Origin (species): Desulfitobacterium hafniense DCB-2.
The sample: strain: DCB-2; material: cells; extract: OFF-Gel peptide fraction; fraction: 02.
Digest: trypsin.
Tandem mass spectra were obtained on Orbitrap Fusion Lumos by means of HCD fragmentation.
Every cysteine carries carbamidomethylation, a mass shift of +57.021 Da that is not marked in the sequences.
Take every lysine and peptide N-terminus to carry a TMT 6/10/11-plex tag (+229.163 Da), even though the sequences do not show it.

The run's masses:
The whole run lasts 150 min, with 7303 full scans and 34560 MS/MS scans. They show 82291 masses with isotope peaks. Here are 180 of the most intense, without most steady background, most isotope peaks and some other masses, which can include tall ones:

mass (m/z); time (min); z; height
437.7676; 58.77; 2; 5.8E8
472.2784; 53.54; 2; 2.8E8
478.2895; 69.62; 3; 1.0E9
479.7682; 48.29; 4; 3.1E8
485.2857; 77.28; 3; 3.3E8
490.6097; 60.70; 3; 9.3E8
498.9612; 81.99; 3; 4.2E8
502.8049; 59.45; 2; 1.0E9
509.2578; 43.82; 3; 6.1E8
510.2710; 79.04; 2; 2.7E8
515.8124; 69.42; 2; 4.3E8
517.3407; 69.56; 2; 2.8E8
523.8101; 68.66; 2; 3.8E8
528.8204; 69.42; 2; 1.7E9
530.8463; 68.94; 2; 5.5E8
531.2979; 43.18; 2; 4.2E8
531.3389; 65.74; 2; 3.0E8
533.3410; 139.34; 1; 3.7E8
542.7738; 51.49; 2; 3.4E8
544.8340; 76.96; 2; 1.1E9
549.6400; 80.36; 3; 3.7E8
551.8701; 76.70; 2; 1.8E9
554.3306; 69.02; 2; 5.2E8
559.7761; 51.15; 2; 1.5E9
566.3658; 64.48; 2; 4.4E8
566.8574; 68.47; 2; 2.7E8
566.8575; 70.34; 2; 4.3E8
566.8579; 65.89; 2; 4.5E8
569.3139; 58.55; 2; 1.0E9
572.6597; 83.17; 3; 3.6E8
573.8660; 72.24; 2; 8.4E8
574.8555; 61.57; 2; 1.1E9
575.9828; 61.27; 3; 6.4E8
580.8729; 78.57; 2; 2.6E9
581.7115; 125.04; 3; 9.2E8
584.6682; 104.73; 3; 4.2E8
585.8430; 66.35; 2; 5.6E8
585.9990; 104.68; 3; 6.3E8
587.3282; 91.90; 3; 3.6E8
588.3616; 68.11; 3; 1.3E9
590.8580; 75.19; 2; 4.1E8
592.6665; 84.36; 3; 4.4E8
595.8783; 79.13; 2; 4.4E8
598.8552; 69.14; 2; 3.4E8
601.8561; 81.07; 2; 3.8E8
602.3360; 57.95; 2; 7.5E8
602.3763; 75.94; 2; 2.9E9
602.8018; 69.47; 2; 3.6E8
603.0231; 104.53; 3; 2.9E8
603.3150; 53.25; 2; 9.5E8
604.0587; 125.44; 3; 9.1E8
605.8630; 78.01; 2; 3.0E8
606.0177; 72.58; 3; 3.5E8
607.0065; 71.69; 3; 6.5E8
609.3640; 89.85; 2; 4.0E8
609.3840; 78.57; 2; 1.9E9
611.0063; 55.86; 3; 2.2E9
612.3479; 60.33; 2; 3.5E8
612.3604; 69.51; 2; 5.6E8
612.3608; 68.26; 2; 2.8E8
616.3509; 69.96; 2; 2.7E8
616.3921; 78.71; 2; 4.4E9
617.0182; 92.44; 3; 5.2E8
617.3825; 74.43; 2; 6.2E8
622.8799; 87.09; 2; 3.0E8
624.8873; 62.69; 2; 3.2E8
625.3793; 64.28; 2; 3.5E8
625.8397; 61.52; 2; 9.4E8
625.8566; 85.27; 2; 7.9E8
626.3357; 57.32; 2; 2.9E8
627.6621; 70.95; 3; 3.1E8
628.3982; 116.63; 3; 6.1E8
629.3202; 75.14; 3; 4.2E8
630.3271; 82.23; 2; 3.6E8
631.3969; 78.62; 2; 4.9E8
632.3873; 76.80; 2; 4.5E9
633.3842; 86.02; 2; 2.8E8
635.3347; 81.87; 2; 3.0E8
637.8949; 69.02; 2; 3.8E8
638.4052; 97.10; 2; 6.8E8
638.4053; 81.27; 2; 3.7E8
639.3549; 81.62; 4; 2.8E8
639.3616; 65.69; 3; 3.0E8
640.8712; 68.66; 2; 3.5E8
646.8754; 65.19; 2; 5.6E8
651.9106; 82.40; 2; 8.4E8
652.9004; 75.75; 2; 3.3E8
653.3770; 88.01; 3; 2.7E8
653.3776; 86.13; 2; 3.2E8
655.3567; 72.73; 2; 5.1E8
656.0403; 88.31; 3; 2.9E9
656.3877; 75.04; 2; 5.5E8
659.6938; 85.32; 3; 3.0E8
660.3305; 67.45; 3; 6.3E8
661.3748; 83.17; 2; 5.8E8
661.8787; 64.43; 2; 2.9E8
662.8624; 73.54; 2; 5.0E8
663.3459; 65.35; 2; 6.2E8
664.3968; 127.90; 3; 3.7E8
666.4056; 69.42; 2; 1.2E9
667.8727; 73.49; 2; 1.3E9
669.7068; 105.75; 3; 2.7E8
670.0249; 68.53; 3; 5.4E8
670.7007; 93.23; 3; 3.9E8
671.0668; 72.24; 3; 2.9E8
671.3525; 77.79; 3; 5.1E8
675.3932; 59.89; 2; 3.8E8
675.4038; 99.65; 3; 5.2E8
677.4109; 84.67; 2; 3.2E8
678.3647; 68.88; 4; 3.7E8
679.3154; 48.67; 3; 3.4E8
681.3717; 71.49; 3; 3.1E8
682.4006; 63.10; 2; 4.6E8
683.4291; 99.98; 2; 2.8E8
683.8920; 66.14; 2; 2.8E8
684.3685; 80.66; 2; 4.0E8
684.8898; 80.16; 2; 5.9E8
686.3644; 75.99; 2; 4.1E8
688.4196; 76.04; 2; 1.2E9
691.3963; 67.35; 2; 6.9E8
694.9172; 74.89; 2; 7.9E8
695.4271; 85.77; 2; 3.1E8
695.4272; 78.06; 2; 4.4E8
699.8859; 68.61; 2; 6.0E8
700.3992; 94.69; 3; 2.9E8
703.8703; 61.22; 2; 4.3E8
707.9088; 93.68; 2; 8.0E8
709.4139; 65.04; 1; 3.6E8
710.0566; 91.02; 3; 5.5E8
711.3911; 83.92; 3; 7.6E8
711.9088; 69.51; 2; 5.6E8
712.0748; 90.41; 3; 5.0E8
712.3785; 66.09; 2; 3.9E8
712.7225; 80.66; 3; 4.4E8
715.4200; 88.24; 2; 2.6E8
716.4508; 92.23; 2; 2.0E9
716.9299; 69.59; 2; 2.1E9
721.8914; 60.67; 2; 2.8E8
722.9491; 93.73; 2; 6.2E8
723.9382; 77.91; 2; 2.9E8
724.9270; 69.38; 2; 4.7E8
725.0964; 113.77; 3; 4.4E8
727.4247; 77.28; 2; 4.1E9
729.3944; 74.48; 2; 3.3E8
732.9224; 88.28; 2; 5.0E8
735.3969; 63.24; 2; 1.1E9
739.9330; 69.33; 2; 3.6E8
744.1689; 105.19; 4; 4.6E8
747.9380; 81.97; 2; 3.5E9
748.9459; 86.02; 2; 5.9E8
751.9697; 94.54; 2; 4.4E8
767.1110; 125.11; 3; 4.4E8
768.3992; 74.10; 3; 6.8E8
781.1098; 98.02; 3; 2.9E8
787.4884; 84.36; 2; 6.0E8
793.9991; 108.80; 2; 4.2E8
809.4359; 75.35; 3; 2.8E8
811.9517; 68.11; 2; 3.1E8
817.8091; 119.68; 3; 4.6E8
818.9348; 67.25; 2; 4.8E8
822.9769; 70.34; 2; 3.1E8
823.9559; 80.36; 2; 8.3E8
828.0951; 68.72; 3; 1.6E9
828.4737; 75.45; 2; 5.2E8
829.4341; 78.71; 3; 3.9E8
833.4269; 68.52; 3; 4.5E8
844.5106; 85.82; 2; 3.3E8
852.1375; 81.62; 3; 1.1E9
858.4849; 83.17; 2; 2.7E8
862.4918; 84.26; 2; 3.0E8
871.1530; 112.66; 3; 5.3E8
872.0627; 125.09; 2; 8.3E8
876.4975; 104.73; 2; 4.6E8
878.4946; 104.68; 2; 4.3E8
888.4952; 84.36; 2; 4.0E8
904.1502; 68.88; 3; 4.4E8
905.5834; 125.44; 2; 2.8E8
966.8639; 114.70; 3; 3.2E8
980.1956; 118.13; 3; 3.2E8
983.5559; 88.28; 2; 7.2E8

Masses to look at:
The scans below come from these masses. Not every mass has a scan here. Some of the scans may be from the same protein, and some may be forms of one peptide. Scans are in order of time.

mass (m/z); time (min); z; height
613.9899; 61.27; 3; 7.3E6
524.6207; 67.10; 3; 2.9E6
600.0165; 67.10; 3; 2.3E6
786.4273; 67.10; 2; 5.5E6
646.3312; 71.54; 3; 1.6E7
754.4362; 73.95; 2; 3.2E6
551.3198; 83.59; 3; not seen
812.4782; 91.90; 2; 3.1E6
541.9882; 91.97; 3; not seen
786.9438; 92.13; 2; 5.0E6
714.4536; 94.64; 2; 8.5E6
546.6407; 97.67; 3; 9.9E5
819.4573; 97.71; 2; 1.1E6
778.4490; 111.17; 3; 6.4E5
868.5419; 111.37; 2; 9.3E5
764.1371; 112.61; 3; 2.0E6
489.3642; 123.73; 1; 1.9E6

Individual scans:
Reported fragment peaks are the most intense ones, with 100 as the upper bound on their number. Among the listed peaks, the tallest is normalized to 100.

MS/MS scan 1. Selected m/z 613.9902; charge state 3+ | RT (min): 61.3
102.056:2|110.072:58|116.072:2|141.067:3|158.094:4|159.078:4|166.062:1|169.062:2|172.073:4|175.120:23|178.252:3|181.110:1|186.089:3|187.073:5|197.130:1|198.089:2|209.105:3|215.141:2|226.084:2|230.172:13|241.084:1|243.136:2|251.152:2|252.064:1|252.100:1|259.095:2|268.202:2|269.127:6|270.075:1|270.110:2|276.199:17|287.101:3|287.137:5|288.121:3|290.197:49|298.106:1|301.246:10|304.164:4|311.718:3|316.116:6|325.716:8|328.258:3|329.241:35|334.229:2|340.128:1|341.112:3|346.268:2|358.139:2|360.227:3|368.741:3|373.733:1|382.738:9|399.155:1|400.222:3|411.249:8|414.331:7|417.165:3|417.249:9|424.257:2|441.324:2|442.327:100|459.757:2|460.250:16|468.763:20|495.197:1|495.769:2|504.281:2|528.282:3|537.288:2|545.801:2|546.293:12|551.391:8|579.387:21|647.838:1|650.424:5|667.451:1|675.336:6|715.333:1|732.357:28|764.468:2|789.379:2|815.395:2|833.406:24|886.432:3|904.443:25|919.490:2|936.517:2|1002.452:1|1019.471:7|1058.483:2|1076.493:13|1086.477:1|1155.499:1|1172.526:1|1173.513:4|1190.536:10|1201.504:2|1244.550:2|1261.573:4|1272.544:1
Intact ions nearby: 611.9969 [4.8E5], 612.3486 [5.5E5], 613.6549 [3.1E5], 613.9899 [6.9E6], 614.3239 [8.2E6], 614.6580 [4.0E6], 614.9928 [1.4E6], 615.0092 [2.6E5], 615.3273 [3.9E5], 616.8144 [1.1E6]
Candidates, best first:
- VLHANGDATGEEIER, 99%
Source protein: L-aspartate oxidase (Dhaf_0157, B8FZE2)
Annotated peaks:
E immonium	102.056
H immonium	110.072
int. TG-H2O	141.067
y1-NH3	158.094
int. TG	159.078
int. NG	172.073
y1	175.120
int. HA-CO	181.110
int. AN	186.089
int. DA	187.073
int. HA	209.105
int. EI-CO	215.141
whole tag	230.172
int. EE-H2O	241.084
int. EI	243.136
int. LH	251.152
int. EE	259.095
int. DAT-H2O	270.110
int. NGD	287.101
y2-NH3	287.137
int. DAT	288.121
b3++	290.197
int. GEE-H2O	298.106
a1	301.246
y2	304.164
int. GEE	316.116
b4++	325.716
b1	329.241
int. ANGD	358.139
b5-H2O++	373.733
b5++	382.738
y3-NH3	400.222
b6++	411.249
a2	414.331
int. TGEE	417.165
y3	417.249
b2	442.327
b7-H2O++	459.757
b7-NH3++	460.250
b7++	468.763
b8-NH3++	495.769
b8++	504.281
y4-H2O	528.282
b9-H2O++	545.801
y4	546.293
a3	551.391
b3	579.387
b11++	647.838
b4	650.424
y5	675.336
y6-NH3	715.333
y6	732.357
b5	764.468
y7-H2O	815.395
y7	833.406
y8-H2O	886.432
y8	904.443
b7-NH3	919.490
b7	936.517
y9-NH3	1002.452
y9	1019.471
y10-H2O	1058.483
y10	1076.493
y11-H2O	1172.526
y11-NH3	1173.513
y11	1190.536
y12-NH3	1244.550
y12	1261.573

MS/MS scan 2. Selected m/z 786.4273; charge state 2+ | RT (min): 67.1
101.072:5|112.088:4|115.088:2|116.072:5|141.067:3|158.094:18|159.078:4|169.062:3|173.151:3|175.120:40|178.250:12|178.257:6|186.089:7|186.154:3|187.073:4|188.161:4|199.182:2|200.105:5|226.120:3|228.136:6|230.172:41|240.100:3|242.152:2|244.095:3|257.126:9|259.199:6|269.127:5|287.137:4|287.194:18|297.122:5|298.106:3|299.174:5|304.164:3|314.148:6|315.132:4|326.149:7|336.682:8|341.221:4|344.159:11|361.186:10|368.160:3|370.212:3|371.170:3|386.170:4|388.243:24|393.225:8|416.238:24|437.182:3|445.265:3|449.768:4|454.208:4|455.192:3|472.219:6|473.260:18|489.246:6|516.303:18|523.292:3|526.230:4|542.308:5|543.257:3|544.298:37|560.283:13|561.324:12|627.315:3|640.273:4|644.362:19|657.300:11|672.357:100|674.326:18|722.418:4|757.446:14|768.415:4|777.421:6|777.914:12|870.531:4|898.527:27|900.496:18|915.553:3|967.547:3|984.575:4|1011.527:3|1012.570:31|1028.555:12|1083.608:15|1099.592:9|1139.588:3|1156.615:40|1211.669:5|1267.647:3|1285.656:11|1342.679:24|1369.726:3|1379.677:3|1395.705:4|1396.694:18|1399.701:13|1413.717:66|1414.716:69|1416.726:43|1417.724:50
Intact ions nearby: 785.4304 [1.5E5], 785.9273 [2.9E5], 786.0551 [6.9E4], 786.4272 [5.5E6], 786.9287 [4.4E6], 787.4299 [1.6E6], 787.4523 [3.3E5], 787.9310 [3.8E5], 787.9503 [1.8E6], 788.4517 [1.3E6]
Candidates, best first:
- GEGAQLLNAQGER, 99%
Source protein: L-aspartate oxidase (Dhaf_0157, B8FZE2)
Annotated peaks:
Q immonium	101.072
R-NH3 immonium	112.088
y1-NH3	158.094
int. EG-CO	159.078
int. EG-H2O	169.062
y1	175.120
int. NA	186.089
int. EG	187.073
int. AQ	200.105
int. LN	228.136
whole tag	230.172
int. QL	242.152
int. GAQ	257.126
a1	259.199
y2-NH3	287.137
b1	287.194
int. QGE-H2O	297.122
int. LNA	299.174
y2	304.164
int. NAQ	314.148
int. QGE	315.132
int. LLN	341.221
y3-NH3	344.159
y3	361.186
int. GAQL	370.212
int. NAQG	371.170
int. EGAQ	386.170
a2	388.243
b2	416.238
a3	445.265
y4-NH3	472.219
b3	473.260
y4	489.246
a4	516.303
y5-NH3	543.257
b4	544.298
y5	560.283
a5	644.362
y6-NH3	657.300
b5	672.357
y6	674.326
b6-NH3	768.415
precursor-H2O++	777.421
precursor-NH3++	777.914
a7	870.531
b7	898.527
y8	900.496
a8	984.575
y9-NH3	1011.527
b8	1012.570
y9	1028.555
b9	1083.608
y10	1099.592
y11-NH3	1139.588
y11	1156.615
b10	1211.669
y12-H2O	1267.647
y12	1285.656

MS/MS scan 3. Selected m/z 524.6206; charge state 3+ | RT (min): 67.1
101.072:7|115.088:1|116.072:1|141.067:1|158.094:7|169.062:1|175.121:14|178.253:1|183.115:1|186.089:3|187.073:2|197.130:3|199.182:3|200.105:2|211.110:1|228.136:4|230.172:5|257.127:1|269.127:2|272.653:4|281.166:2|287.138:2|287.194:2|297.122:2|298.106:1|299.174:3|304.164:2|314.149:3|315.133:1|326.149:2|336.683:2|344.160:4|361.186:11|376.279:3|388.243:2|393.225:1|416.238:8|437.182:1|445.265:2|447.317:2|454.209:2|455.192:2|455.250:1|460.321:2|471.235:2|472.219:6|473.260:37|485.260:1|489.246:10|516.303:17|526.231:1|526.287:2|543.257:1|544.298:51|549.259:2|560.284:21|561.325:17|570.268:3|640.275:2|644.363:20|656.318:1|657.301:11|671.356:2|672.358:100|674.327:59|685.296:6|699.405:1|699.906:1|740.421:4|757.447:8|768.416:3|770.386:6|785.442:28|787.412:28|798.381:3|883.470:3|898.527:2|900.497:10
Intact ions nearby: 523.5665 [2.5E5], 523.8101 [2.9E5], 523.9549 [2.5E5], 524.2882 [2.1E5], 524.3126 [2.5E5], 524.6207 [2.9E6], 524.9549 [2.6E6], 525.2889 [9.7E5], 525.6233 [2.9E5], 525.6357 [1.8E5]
Same neutral mass as scan 2, at another charge and at about the same time. Shared peaks include scan 2's b7, y1, y2, y3, y4, y5, y6 and y8.
Candidates, best first:
- GEGAQLLNAQGER, 99%
Source protein: L-aspartate oxidase (Dhaf_0157, B8FZE2)
Annotated peaks:
Q immonium	101.072
y1-NH3	158.094
int. EG-H2O	169.062
y1	175.121
int. NA	186.089
int. EG	187.073
int. AQ	200.105
int. LN	228.136
whole tag	230.172
int. GAQ	257.127
y2-NH3	287.138
b1	287.194
int. QGE-H2O	297.122
int. LNA	299.174
y2	304.164
int. NAQ	314.149
int. QGE	315.133
y3-NH3	344.160
y3	361.186
a2	388.243
b2	416.238
a3	445.265
b3-H2O	455.250
y4-H2O	471.235
y4-NH3	472.219
b3	473.260
y4	489.246
a4	516.303
b4-H2O	526.287
y5-NH3	543.257
b4	544.298
y5	560.284
a5	644.363
y6-H2O	656.318
y6-NH3	657.301
b5	672.358
y6	674.327
a6	757.447
b6-NH3	768.416
y7-NH3	770.386
b6	785.442
y7	787.412
y8-NH3	883.470
b7	898.527
y8	900.497

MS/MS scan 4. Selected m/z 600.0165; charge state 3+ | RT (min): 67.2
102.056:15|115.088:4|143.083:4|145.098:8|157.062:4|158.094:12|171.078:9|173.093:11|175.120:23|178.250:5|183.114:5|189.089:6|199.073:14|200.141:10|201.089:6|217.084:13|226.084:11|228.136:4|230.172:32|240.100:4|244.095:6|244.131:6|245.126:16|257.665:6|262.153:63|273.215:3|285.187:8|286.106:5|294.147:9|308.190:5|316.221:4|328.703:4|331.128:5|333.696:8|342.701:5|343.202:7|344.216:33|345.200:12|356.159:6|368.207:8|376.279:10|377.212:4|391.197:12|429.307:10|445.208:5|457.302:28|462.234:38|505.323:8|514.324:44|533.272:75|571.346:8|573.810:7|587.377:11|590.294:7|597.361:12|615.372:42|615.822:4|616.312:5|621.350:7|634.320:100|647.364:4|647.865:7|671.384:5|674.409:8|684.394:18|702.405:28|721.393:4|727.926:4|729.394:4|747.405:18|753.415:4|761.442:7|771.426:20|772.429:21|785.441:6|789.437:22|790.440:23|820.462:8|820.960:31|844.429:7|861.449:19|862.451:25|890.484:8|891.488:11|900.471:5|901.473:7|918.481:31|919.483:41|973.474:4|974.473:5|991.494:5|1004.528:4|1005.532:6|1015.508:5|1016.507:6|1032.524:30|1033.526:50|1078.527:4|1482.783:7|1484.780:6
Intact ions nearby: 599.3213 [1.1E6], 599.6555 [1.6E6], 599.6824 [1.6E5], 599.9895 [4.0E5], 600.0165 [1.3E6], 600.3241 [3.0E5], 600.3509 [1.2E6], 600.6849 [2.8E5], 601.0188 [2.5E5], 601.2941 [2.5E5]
Candidates, best first:
- DIYAEKDEK, 90%
Source protein: L-aspartate oxidase (Dhaf_0157, B8FZE2)
Annotated peaks:
E immonium	102.056
whole tag	230.172
b1	345.200
y1	376.279
y2	505.323
b3	621.350
b7++	647.364

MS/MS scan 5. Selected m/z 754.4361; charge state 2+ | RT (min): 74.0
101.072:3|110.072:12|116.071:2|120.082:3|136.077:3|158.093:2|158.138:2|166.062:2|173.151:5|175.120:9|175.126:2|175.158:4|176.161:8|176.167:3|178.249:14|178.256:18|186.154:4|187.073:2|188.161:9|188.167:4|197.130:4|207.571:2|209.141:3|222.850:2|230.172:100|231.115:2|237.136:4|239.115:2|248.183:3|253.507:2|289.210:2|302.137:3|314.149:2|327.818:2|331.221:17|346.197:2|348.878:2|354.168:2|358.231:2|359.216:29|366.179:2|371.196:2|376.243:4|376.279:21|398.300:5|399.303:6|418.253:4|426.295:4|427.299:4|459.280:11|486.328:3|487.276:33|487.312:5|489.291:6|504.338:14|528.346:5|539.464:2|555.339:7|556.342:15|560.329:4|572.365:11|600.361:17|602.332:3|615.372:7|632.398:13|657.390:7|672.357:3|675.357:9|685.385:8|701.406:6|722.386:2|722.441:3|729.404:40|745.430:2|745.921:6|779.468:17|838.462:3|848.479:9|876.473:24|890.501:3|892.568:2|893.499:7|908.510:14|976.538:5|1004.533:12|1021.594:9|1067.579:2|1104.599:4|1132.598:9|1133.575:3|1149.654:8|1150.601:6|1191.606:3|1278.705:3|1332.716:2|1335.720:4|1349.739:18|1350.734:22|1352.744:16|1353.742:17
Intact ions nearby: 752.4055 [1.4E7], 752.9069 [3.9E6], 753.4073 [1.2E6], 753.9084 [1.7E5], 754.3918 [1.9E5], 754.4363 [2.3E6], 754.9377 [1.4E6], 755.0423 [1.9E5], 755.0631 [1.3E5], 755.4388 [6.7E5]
Candidates, best first:
- EQLEFQQK, 99%
Source protein: Transcription-repair-coupling factor (mfd, B8FZB7)
Annotated peaks:
Q immonium	101.072
F immonium	120.082
whole tag	230.172
a1	331.221
b1	359.216
int. QLE	371.196
y1	376.279
a2	459.280
y2-H2O	486.328
b2	487.276
y2-NH3	487.312
y2	504.338
a3	572.365
b3	600.361
y3-NH3	615.372
y3	632.398
a4	701.406
b4	729.404
precursor-H2O++	745.430
precursor-NH3++	745.921
y4	779.468
a5	848.479
b5	876.473
y5-H2O	890.501
y5	908.510
a6	976.538
b6	1004.533
y6	1021.594
a7	1104.599
b7	1132.598
y7	1149.654

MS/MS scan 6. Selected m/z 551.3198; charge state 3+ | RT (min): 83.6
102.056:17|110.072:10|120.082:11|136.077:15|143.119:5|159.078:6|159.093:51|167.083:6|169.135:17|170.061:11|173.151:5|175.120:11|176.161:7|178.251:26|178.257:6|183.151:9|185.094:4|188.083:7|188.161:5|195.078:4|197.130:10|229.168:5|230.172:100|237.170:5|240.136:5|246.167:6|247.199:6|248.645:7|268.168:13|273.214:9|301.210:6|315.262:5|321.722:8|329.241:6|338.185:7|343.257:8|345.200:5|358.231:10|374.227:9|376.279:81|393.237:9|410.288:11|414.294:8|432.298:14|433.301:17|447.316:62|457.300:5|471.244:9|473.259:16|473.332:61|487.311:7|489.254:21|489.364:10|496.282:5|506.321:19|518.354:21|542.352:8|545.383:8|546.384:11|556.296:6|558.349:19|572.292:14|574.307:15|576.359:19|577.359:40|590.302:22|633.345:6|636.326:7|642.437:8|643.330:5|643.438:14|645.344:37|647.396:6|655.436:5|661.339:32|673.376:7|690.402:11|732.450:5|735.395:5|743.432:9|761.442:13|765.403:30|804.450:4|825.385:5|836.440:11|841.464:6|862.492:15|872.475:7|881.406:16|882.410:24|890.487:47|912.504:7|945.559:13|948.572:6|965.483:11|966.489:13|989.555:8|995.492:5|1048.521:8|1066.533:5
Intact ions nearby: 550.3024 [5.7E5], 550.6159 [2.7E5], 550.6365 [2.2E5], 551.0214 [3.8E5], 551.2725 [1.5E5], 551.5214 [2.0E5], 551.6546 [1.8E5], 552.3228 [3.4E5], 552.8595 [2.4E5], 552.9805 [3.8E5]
Candidates, best first:
- YLGSDAETLPK, 99%
Source protein: Transcription-repair-coupling factor (mfd, B8FZB7)
Annotated peaks:
E immonium	102.056
Y immonium	136.077
whole tag	230.172
y2++	237.170
y1	376.279
b1	393.237
y2	473.332
b2	506.321
b5	765.403
b6	836.440
b7	965.483
b8-H2O	1048.521
b8	1066.533

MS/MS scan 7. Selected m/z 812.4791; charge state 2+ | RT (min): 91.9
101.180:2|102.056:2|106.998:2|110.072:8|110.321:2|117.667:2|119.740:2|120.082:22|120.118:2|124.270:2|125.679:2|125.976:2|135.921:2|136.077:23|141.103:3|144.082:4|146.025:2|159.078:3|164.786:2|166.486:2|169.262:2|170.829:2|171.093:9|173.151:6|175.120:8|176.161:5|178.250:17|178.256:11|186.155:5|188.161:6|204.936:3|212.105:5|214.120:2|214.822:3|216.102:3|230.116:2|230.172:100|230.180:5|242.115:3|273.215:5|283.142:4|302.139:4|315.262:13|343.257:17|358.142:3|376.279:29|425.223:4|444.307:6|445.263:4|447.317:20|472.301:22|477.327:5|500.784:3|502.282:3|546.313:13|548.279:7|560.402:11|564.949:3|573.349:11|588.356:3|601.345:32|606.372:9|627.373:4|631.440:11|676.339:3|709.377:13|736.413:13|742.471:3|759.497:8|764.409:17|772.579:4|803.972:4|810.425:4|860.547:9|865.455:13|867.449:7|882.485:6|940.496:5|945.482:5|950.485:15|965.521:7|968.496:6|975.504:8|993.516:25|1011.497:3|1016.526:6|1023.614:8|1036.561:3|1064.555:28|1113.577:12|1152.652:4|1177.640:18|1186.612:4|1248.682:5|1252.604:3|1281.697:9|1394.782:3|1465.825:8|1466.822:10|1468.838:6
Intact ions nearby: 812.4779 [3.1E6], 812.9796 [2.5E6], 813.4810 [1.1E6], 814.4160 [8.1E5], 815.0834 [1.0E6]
Candidates, best first:
- LEEYTQALAK, 99%
Source protein: Transcription-repair-coupling factor (mfd, B8FZB7)
Annotated peaks:
E immonium	102.056
Y immonium	136.077
int. TQ-H2O	212.105
int. TQ	230.116
whole tag	230.172
a1	315.262
b1	343.257
y1	376.279
a2	444.307
y2	447.317
b2	472.301
y3	560.402
a3	573.349
b3	601.345
y4	631.440
a4	736.413
y5-NH3	742.471
y5	759.497
b4	764.409
precursor-NH3++	803.972
y6	860.547
b5	865.455
a6	965.521
b6-H2O	975.504
b6	993.516
y7	1023.614
a7	1036.561
b7	1064.555
y8	1152.652
b8	1177.640
b9	1248.682
y9	1281.697

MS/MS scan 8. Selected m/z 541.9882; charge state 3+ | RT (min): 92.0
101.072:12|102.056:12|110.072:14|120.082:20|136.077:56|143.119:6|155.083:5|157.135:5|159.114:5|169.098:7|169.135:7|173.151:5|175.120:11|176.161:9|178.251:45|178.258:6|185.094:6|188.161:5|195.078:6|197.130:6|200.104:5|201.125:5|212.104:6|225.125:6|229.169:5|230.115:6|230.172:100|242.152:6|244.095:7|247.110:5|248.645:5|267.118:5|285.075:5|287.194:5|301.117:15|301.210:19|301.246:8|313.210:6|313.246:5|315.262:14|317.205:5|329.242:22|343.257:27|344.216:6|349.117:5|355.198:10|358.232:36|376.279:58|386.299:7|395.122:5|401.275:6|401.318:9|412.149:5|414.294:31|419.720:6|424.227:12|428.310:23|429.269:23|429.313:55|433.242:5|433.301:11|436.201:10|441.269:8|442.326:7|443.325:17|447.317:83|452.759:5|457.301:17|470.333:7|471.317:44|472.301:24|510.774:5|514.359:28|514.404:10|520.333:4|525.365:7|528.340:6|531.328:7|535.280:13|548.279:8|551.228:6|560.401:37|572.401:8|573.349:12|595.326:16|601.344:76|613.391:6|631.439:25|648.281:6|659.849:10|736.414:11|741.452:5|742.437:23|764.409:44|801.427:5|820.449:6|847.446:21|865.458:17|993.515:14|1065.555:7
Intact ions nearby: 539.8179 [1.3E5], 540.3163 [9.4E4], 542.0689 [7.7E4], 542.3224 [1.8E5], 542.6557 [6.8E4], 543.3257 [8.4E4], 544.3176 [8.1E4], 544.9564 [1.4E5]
The same neutral mass as scan 7, in a different charge state and at about the same time. Shared peaks include scan 7's b3, b4, b5, b6, y1, y2, y3 and y4.
Candidates, best first:
- LEEYTQALAK, 99%
Source protein: Transcription-repair-coupling factor (mfd, B8FZB7)
Annotated peaks:
Q immonium	101.072
E immonium	102.056
Y immonium	136.077
whole tag	230.172
a1	315.262
b1	343.257
y1	376.279
y2	447.317
b2	472.301
y3	560.401
a3	573.349
b3	601.344
y4	631.439
a4	736.414
b4	764.409
b5-H2O	847.446
b5	865.458
b6	993.515

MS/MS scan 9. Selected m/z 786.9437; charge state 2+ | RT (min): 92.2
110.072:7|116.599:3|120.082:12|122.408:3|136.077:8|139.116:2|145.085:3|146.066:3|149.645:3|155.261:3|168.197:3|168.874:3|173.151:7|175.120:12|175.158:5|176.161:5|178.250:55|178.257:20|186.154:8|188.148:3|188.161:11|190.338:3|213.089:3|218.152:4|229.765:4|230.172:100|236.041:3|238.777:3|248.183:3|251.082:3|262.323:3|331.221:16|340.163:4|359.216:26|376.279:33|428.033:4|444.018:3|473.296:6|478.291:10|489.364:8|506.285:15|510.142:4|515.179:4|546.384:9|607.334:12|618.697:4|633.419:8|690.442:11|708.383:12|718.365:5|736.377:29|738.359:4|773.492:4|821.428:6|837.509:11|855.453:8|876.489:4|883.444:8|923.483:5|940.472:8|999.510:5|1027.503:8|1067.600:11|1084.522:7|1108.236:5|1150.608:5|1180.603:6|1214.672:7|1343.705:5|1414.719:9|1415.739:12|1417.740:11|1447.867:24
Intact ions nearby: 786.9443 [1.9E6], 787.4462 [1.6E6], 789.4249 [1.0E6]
Candidates, best first:
- EFTEFGSGLK, 99%
Source protein: Transcription-repair-coupling factor (mfd, B8FZB7)
Annotated peaks:
F immonium	120.082
whole tag	230.172
a1	331.221
b1	359.216
y1	376.279
a2	478.291
y2	489.364
b2	506.285
y3	546.384
b3	607.334
y4	633.419
y5	690.442
a4	708.383
b4-H2O	718.365
b4	736.377
y6	837.509
a5	855.453
b5	883.444
b6	940.472
a7	999.510
b7	1027.503
y8	1067.600
b8	1084.522
y9	1214.672

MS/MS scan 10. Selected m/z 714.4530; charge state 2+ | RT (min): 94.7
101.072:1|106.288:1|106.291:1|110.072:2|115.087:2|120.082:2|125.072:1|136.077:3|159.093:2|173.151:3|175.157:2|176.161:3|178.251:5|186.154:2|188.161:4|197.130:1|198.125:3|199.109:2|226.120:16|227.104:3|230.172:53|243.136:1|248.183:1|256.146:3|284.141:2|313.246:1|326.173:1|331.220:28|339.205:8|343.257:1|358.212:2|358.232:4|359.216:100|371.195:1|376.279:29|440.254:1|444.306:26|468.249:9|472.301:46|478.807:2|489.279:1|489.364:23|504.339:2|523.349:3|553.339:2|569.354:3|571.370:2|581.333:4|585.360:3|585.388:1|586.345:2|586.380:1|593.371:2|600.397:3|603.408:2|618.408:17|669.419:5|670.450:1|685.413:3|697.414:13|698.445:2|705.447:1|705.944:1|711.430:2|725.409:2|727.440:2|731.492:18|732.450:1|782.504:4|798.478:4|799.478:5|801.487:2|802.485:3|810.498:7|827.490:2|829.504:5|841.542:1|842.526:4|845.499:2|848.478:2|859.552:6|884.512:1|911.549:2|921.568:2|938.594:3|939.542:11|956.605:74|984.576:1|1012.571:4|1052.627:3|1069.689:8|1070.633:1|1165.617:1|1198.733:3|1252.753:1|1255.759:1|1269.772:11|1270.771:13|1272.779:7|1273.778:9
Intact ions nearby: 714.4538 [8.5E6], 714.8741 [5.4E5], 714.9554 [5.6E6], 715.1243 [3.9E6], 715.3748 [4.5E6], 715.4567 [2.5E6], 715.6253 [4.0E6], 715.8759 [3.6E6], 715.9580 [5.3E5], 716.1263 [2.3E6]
Candidates, best first:
- EIPQLELK, 99%
Source protein: L-aspartate oxidase (Dhaf_0157, B8FZE2)
Annotated peaks:
Q immonium	101.072
int. PQ-CO	198.125
int. PQ	226.120
whole tag	230.172
int. LE	243.136
a1	331.220
int. IPQ	339.205
b1	359.216
int. QLE	371.195
y1	376.279
a2	444.306
int. PQLE	468.249
b2	472.301
y6++	478.807
y2	489.364
b3	569.354
int. PQLEL	581.333
y3-H2O	600.397
y3	618.408
a4	669.419
b4	697.414
precursor-H2O++	705.447
precursor-NH3++	705.944
y4	731.492
a5	782.504
b5	810.498
y5-H2O	841.542
y5-NH3	842.526
y5	859.552
a6	911.549
y6-H2O	938.594
b6	939.542
y6	956.605
b7	1052.627
y7	1069.689
Probable second peptide in the scan: EIVNYPGYIHTSGPDLM(+15.99)SDFK, 4+, precursor 715.12. Ions: y2 523.349, b3 571.370, b4 685.413, y4 725.409, b5 848.478, b8 1165.617

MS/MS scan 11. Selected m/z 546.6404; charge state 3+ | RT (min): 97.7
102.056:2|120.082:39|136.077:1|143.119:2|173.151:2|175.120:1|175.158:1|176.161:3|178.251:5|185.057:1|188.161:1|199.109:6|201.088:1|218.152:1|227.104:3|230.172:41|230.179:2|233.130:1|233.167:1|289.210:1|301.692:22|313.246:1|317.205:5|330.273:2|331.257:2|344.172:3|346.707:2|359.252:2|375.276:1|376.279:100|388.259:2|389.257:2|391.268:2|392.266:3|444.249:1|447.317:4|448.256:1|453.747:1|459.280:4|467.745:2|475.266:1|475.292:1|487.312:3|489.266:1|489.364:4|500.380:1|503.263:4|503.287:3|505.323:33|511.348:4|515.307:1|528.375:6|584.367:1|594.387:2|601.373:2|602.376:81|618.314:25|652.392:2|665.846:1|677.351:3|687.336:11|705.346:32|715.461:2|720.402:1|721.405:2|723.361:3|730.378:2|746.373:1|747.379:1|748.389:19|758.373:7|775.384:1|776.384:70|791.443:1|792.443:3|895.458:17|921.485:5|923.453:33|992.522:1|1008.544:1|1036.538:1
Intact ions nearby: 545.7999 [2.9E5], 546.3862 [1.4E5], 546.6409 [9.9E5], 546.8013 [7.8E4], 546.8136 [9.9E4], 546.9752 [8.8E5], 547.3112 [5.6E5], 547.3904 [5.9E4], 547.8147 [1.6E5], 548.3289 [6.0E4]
Candidates, best first:
- SWDSAFIPEK, 99%
Source protein: L-aspartate oxidase (Dhaf_0157, B8FZE2)
Annotated peaks:
E immonium	102.056
F immonium	120.082
int. PE-CO	199.109
int. PE	227.104
whole tag	230.172
a1	289.210
y3++	301.692
b1	317.205
y1-NH3	359.252
y1	376.279
a2	475.292
y2-H2O	487.312
b2	503.287
y2	505.323
y3-H2O	584.367
y3	602.376
b3	618.314
a4	677.351
b4-H2O	687.336
b4	705.346
y4	715.461
a5	748.389
b5-H2O	758.373
b5	776.384
a6	895.458
b6	923.453
a7	1008.544
b7	1036.538

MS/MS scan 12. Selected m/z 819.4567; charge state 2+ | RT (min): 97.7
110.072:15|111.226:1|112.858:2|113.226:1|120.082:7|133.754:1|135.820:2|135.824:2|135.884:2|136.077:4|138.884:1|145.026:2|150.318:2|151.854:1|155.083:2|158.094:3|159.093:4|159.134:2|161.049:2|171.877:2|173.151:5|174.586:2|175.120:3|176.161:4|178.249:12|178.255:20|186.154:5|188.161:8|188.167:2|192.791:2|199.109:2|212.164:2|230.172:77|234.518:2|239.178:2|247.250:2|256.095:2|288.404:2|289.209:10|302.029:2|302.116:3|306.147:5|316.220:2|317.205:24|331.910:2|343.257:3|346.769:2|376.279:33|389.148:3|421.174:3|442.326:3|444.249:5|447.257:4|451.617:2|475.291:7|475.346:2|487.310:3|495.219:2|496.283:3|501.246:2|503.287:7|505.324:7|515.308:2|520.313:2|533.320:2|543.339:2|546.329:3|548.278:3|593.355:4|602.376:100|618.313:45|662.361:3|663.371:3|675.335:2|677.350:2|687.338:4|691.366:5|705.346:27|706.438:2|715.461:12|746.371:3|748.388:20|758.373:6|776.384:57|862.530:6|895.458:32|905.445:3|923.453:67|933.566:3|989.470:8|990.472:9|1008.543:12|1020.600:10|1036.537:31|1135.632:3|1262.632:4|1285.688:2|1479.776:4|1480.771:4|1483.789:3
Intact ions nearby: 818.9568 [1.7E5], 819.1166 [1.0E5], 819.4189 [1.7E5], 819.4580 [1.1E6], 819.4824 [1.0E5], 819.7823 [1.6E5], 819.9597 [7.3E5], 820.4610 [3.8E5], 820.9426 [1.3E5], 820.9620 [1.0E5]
Same neutral mass as scan 11, in a different charge state and at about the same time. Shared peaks include scan 11's b4, b5, b6, b7, y1, y2, y3 and y4.
Candidates, best first:
- SWDSAFIPEK, 99%
Source protein: L-aspartate oxidase (Dhaf_0157, B8FZE2)
Annotated peaks:
F immonium	120.082
W immonium	159.093
whole tag	230.172
a1	289.209
int. WD	302.116
int. SAF	306.147
b1	317.205
y1	376.279
int. WDS	389.148
int. DSAF	421.174
a2	475.291
y2-H2O	487.310
b2	503.287
y2	505.324
y3	602.376
b3	618.313
a4	677.350
b4-H2O	687.338
b4	705.346
y4	715.461
a5	748.388
b5-H2O	758.373
b5	776.384
y5	862.530
a6	895.458
b6-H2O	905.445
b6	923.453
y6	933.566
a7	1008.543
y7	1020.600
b7	1036.537
y8	1135.632
b9	1262.632

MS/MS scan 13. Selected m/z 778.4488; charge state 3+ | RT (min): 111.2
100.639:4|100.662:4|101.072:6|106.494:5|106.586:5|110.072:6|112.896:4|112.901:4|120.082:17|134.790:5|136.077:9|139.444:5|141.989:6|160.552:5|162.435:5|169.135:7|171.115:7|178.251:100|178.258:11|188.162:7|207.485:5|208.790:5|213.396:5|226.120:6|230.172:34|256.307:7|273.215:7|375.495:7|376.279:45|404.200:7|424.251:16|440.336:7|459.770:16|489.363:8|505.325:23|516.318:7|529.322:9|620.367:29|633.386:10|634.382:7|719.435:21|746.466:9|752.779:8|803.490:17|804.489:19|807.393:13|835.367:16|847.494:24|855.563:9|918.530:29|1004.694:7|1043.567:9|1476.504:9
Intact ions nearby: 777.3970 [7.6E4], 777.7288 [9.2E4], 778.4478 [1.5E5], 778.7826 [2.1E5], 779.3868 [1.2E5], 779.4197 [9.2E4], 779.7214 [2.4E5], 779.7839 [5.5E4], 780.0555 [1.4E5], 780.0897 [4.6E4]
Candidates, best first:
- VYQVQALEEQLGLQEK, 99%
Source protein: Fimbrial assembly family protein (Dhaf_3548, B8FQA5)
Annotated peaks:
Q immonium	101.072
Y immonium	136.077
whole tag	230.172
y1	376.279
y2	505.325
b3	620.367
y3	633.386
b4	719.435
y4	746.466
y5	803.490
b5	847.494
b6	918.530

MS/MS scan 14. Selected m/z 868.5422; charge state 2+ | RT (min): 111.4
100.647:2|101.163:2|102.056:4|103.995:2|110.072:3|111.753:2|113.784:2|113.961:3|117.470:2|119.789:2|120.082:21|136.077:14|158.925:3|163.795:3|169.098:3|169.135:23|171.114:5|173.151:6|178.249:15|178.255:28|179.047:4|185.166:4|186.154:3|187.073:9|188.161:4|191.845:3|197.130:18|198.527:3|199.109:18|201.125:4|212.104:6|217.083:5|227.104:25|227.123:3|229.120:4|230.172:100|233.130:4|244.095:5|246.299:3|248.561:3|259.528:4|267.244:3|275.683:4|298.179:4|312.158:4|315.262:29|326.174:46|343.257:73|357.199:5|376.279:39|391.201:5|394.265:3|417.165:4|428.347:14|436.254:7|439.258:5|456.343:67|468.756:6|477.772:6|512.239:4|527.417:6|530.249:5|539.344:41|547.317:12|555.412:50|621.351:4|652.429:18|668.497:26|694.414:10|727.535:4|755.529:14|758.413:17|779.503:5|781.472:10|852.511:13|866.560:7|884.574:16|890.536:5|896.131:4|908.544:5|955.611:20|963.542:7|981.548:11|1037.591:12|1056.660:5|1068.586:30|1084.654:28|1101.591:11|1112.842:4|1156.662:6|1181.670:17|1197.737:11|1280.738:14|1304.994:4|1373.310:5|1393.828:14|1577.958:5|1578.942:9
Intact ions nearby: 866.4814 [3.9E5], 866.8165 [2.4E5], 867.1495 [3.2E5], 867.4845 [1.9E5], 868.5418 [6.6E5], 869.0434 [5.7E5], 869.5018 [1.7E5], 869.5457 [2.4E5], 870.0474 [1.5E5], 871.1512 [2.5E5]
Candidates, best first:
- LIVLSEAEIYK, 99%
Source protein: Transcription-repair-coupling factor (mfd, B8FZB7)
Annotated peaks:
E immonium	102.056
Y immonium	136.077
int. LS	201.125
int. SE	217.083
whole tag	230.172
a1	315.262
b1	343.257
y1	376.279
int. SEAE	417.165
a2	428.347
b2	456.343
a3	527.417
y2	539.344
b3	555.412
y3	652.429
b4	668.497
a5	727.535
b5	755.529
y4	781.472
y5	852.511
b6-H2O	866.560
b6	884.574
b7	955.611
y6-H2O	963.542
y6	981.548
a8	1056.660
y7	1068.586
b8	1084.654
y8	1181.670
b9	1197.737
y9	1280.738
y10	1393.828

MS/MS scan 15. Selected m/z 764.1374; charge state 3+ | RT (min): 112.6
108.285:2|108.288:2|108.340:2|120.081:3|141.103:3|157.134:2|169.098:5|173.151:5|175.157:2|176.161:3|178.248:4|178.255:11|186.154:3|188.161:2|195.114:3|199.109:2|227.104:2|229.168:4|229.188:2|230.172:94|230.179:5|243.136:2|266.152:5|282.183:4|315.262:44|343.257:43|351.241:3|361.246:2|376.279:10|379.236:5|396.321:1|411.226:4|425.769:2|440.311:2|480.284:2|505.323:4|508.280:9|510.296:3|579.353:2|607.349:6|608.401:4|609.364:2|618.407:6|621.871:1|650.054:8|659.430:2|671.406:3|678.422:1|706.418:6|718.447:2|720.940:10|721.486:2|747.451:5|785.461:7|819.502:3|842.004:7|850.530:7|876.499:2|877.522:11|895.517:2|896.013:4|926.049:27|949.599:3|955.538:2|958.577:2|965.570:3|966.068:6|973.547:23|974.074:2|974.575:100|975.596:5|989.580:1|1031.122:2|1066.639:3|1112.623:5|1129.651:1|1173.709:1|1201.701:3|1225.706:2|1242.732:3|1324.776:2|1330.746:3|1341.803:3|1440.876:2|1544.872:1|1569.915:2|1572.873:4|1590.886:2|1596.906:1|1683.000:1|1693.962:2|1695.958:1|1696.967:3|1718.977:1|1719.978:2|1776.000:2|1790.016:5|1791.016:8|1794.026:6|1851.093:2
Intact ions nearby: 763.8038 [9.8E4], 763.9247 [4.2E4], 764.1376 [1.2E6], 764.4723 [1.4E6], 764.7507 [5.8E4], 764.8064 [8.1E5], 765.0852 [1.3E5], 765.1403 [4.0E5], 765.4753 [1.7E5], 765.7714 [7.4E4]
Candidates, best first:
- IPPALEVVIRPEELEK, 99%
Source protein: Transcription-repair-coupling factor (mfd, B8FZB7)
Annotated peaks:
int. PA-CO	141.103
int. PA	169.098
int. PP	195.114
int. PE-CO	199.109
int. PE	227.104
whole tag	230.172
int. LE	243.136
int. PPA	266.152
int. PAL	282.183
a1	315.262
b1	343.257
y1	376.279
int. PPAL	379.236
int. PALE	411.226
b2	440.311
y2	505.323
int. PPALE	508.280
int. PALEV	510.296
int. PPALEV	607.349
b4	608.401
int. PALEVV	609.364
y3	618.407
y8++	621.871
y15+++	650.054
b10++	659.430
y9++	671.406
y10++	720.940
b5	721.486
y4	747.451
y11++	785.461
y12++	842.004
b6	850.530
y5	876.499
y13++	877.522
y14++	926.049
b7	949.599
y6-H2O	955.538
y15-H2O++	965.570
y15-NH3++	966.068
y6	973.547
y15++	974.575
y7-NH3	1112.623
y7	1129.651
y8-NH3	1225.706
y8	1242.732
y9-NH3	1324.776
y9	1341.803
y10	1440.876
y11	1569.915
y12	1683.000
y14	1851.093

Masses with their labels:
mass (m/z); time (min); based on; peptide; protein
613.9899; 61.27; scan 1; VLHANGDATGEEIER; L-aspartate oxidase (B8FZE2)
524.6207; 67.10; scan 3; GEGAQLLNAQGER; L-aspartate oxidase (B8FZE2)
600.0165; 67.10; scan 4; DIYAEKDEK; L-aspartate oxidase (B8FZE2)
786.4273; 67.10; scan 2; GEGAQLLNAQGER; L-aspartate oxidase (B8FZE2)
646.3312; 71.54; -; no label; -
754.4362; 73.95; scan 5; EQLEFQQK; mfd
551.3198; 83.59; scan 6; YLGSDAETLPK; mfd
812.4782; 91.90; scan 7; LEEYTQALAK; mfd
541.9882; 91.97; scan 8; LEEYTQALAK; mfd
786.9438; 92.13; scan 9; EFTEFGSGLK; mfd
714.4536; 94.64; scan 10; EIPQLELK; L-aspartate oxidase (B8FZE2)
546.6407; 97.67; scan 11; SWDSAFIPEK; L-aspartate oxidase (B8FZE2)
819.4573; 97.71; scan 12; SWDSAFIPEK; L-aspartate oxidase (B8FZE2)
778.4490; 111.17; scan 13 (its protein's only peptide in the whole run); VYQVQALEEQLGLQEK; Fimbrial assembly family protein (B8FQA5) (rests on one peptide)
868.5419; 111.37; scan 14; LIVLSEAEIYK; mfd
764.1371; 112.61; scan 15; IPPALEVVIRPEELEK; mfd
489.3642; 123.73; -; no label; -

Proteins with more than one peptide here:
- Scans 1, 2, 3, 4, 10, 11 and 12: 5 peptides of L-aspartate oxidase (Dhaf_0157, B8FZE2). These scans cover residues 133-147, 263-275, 417-425 and 467-484 of its 541 residues.
- Scans 5, 6, 7, 8, 9, 14 and 15: 6 peptides of Transcription-repair-coupling factor (mfd, B8FZB7). These scans cover residues 240-255, 337-344, 347-356, 488-498, 578-588 and 982-991 of its 1197 residues.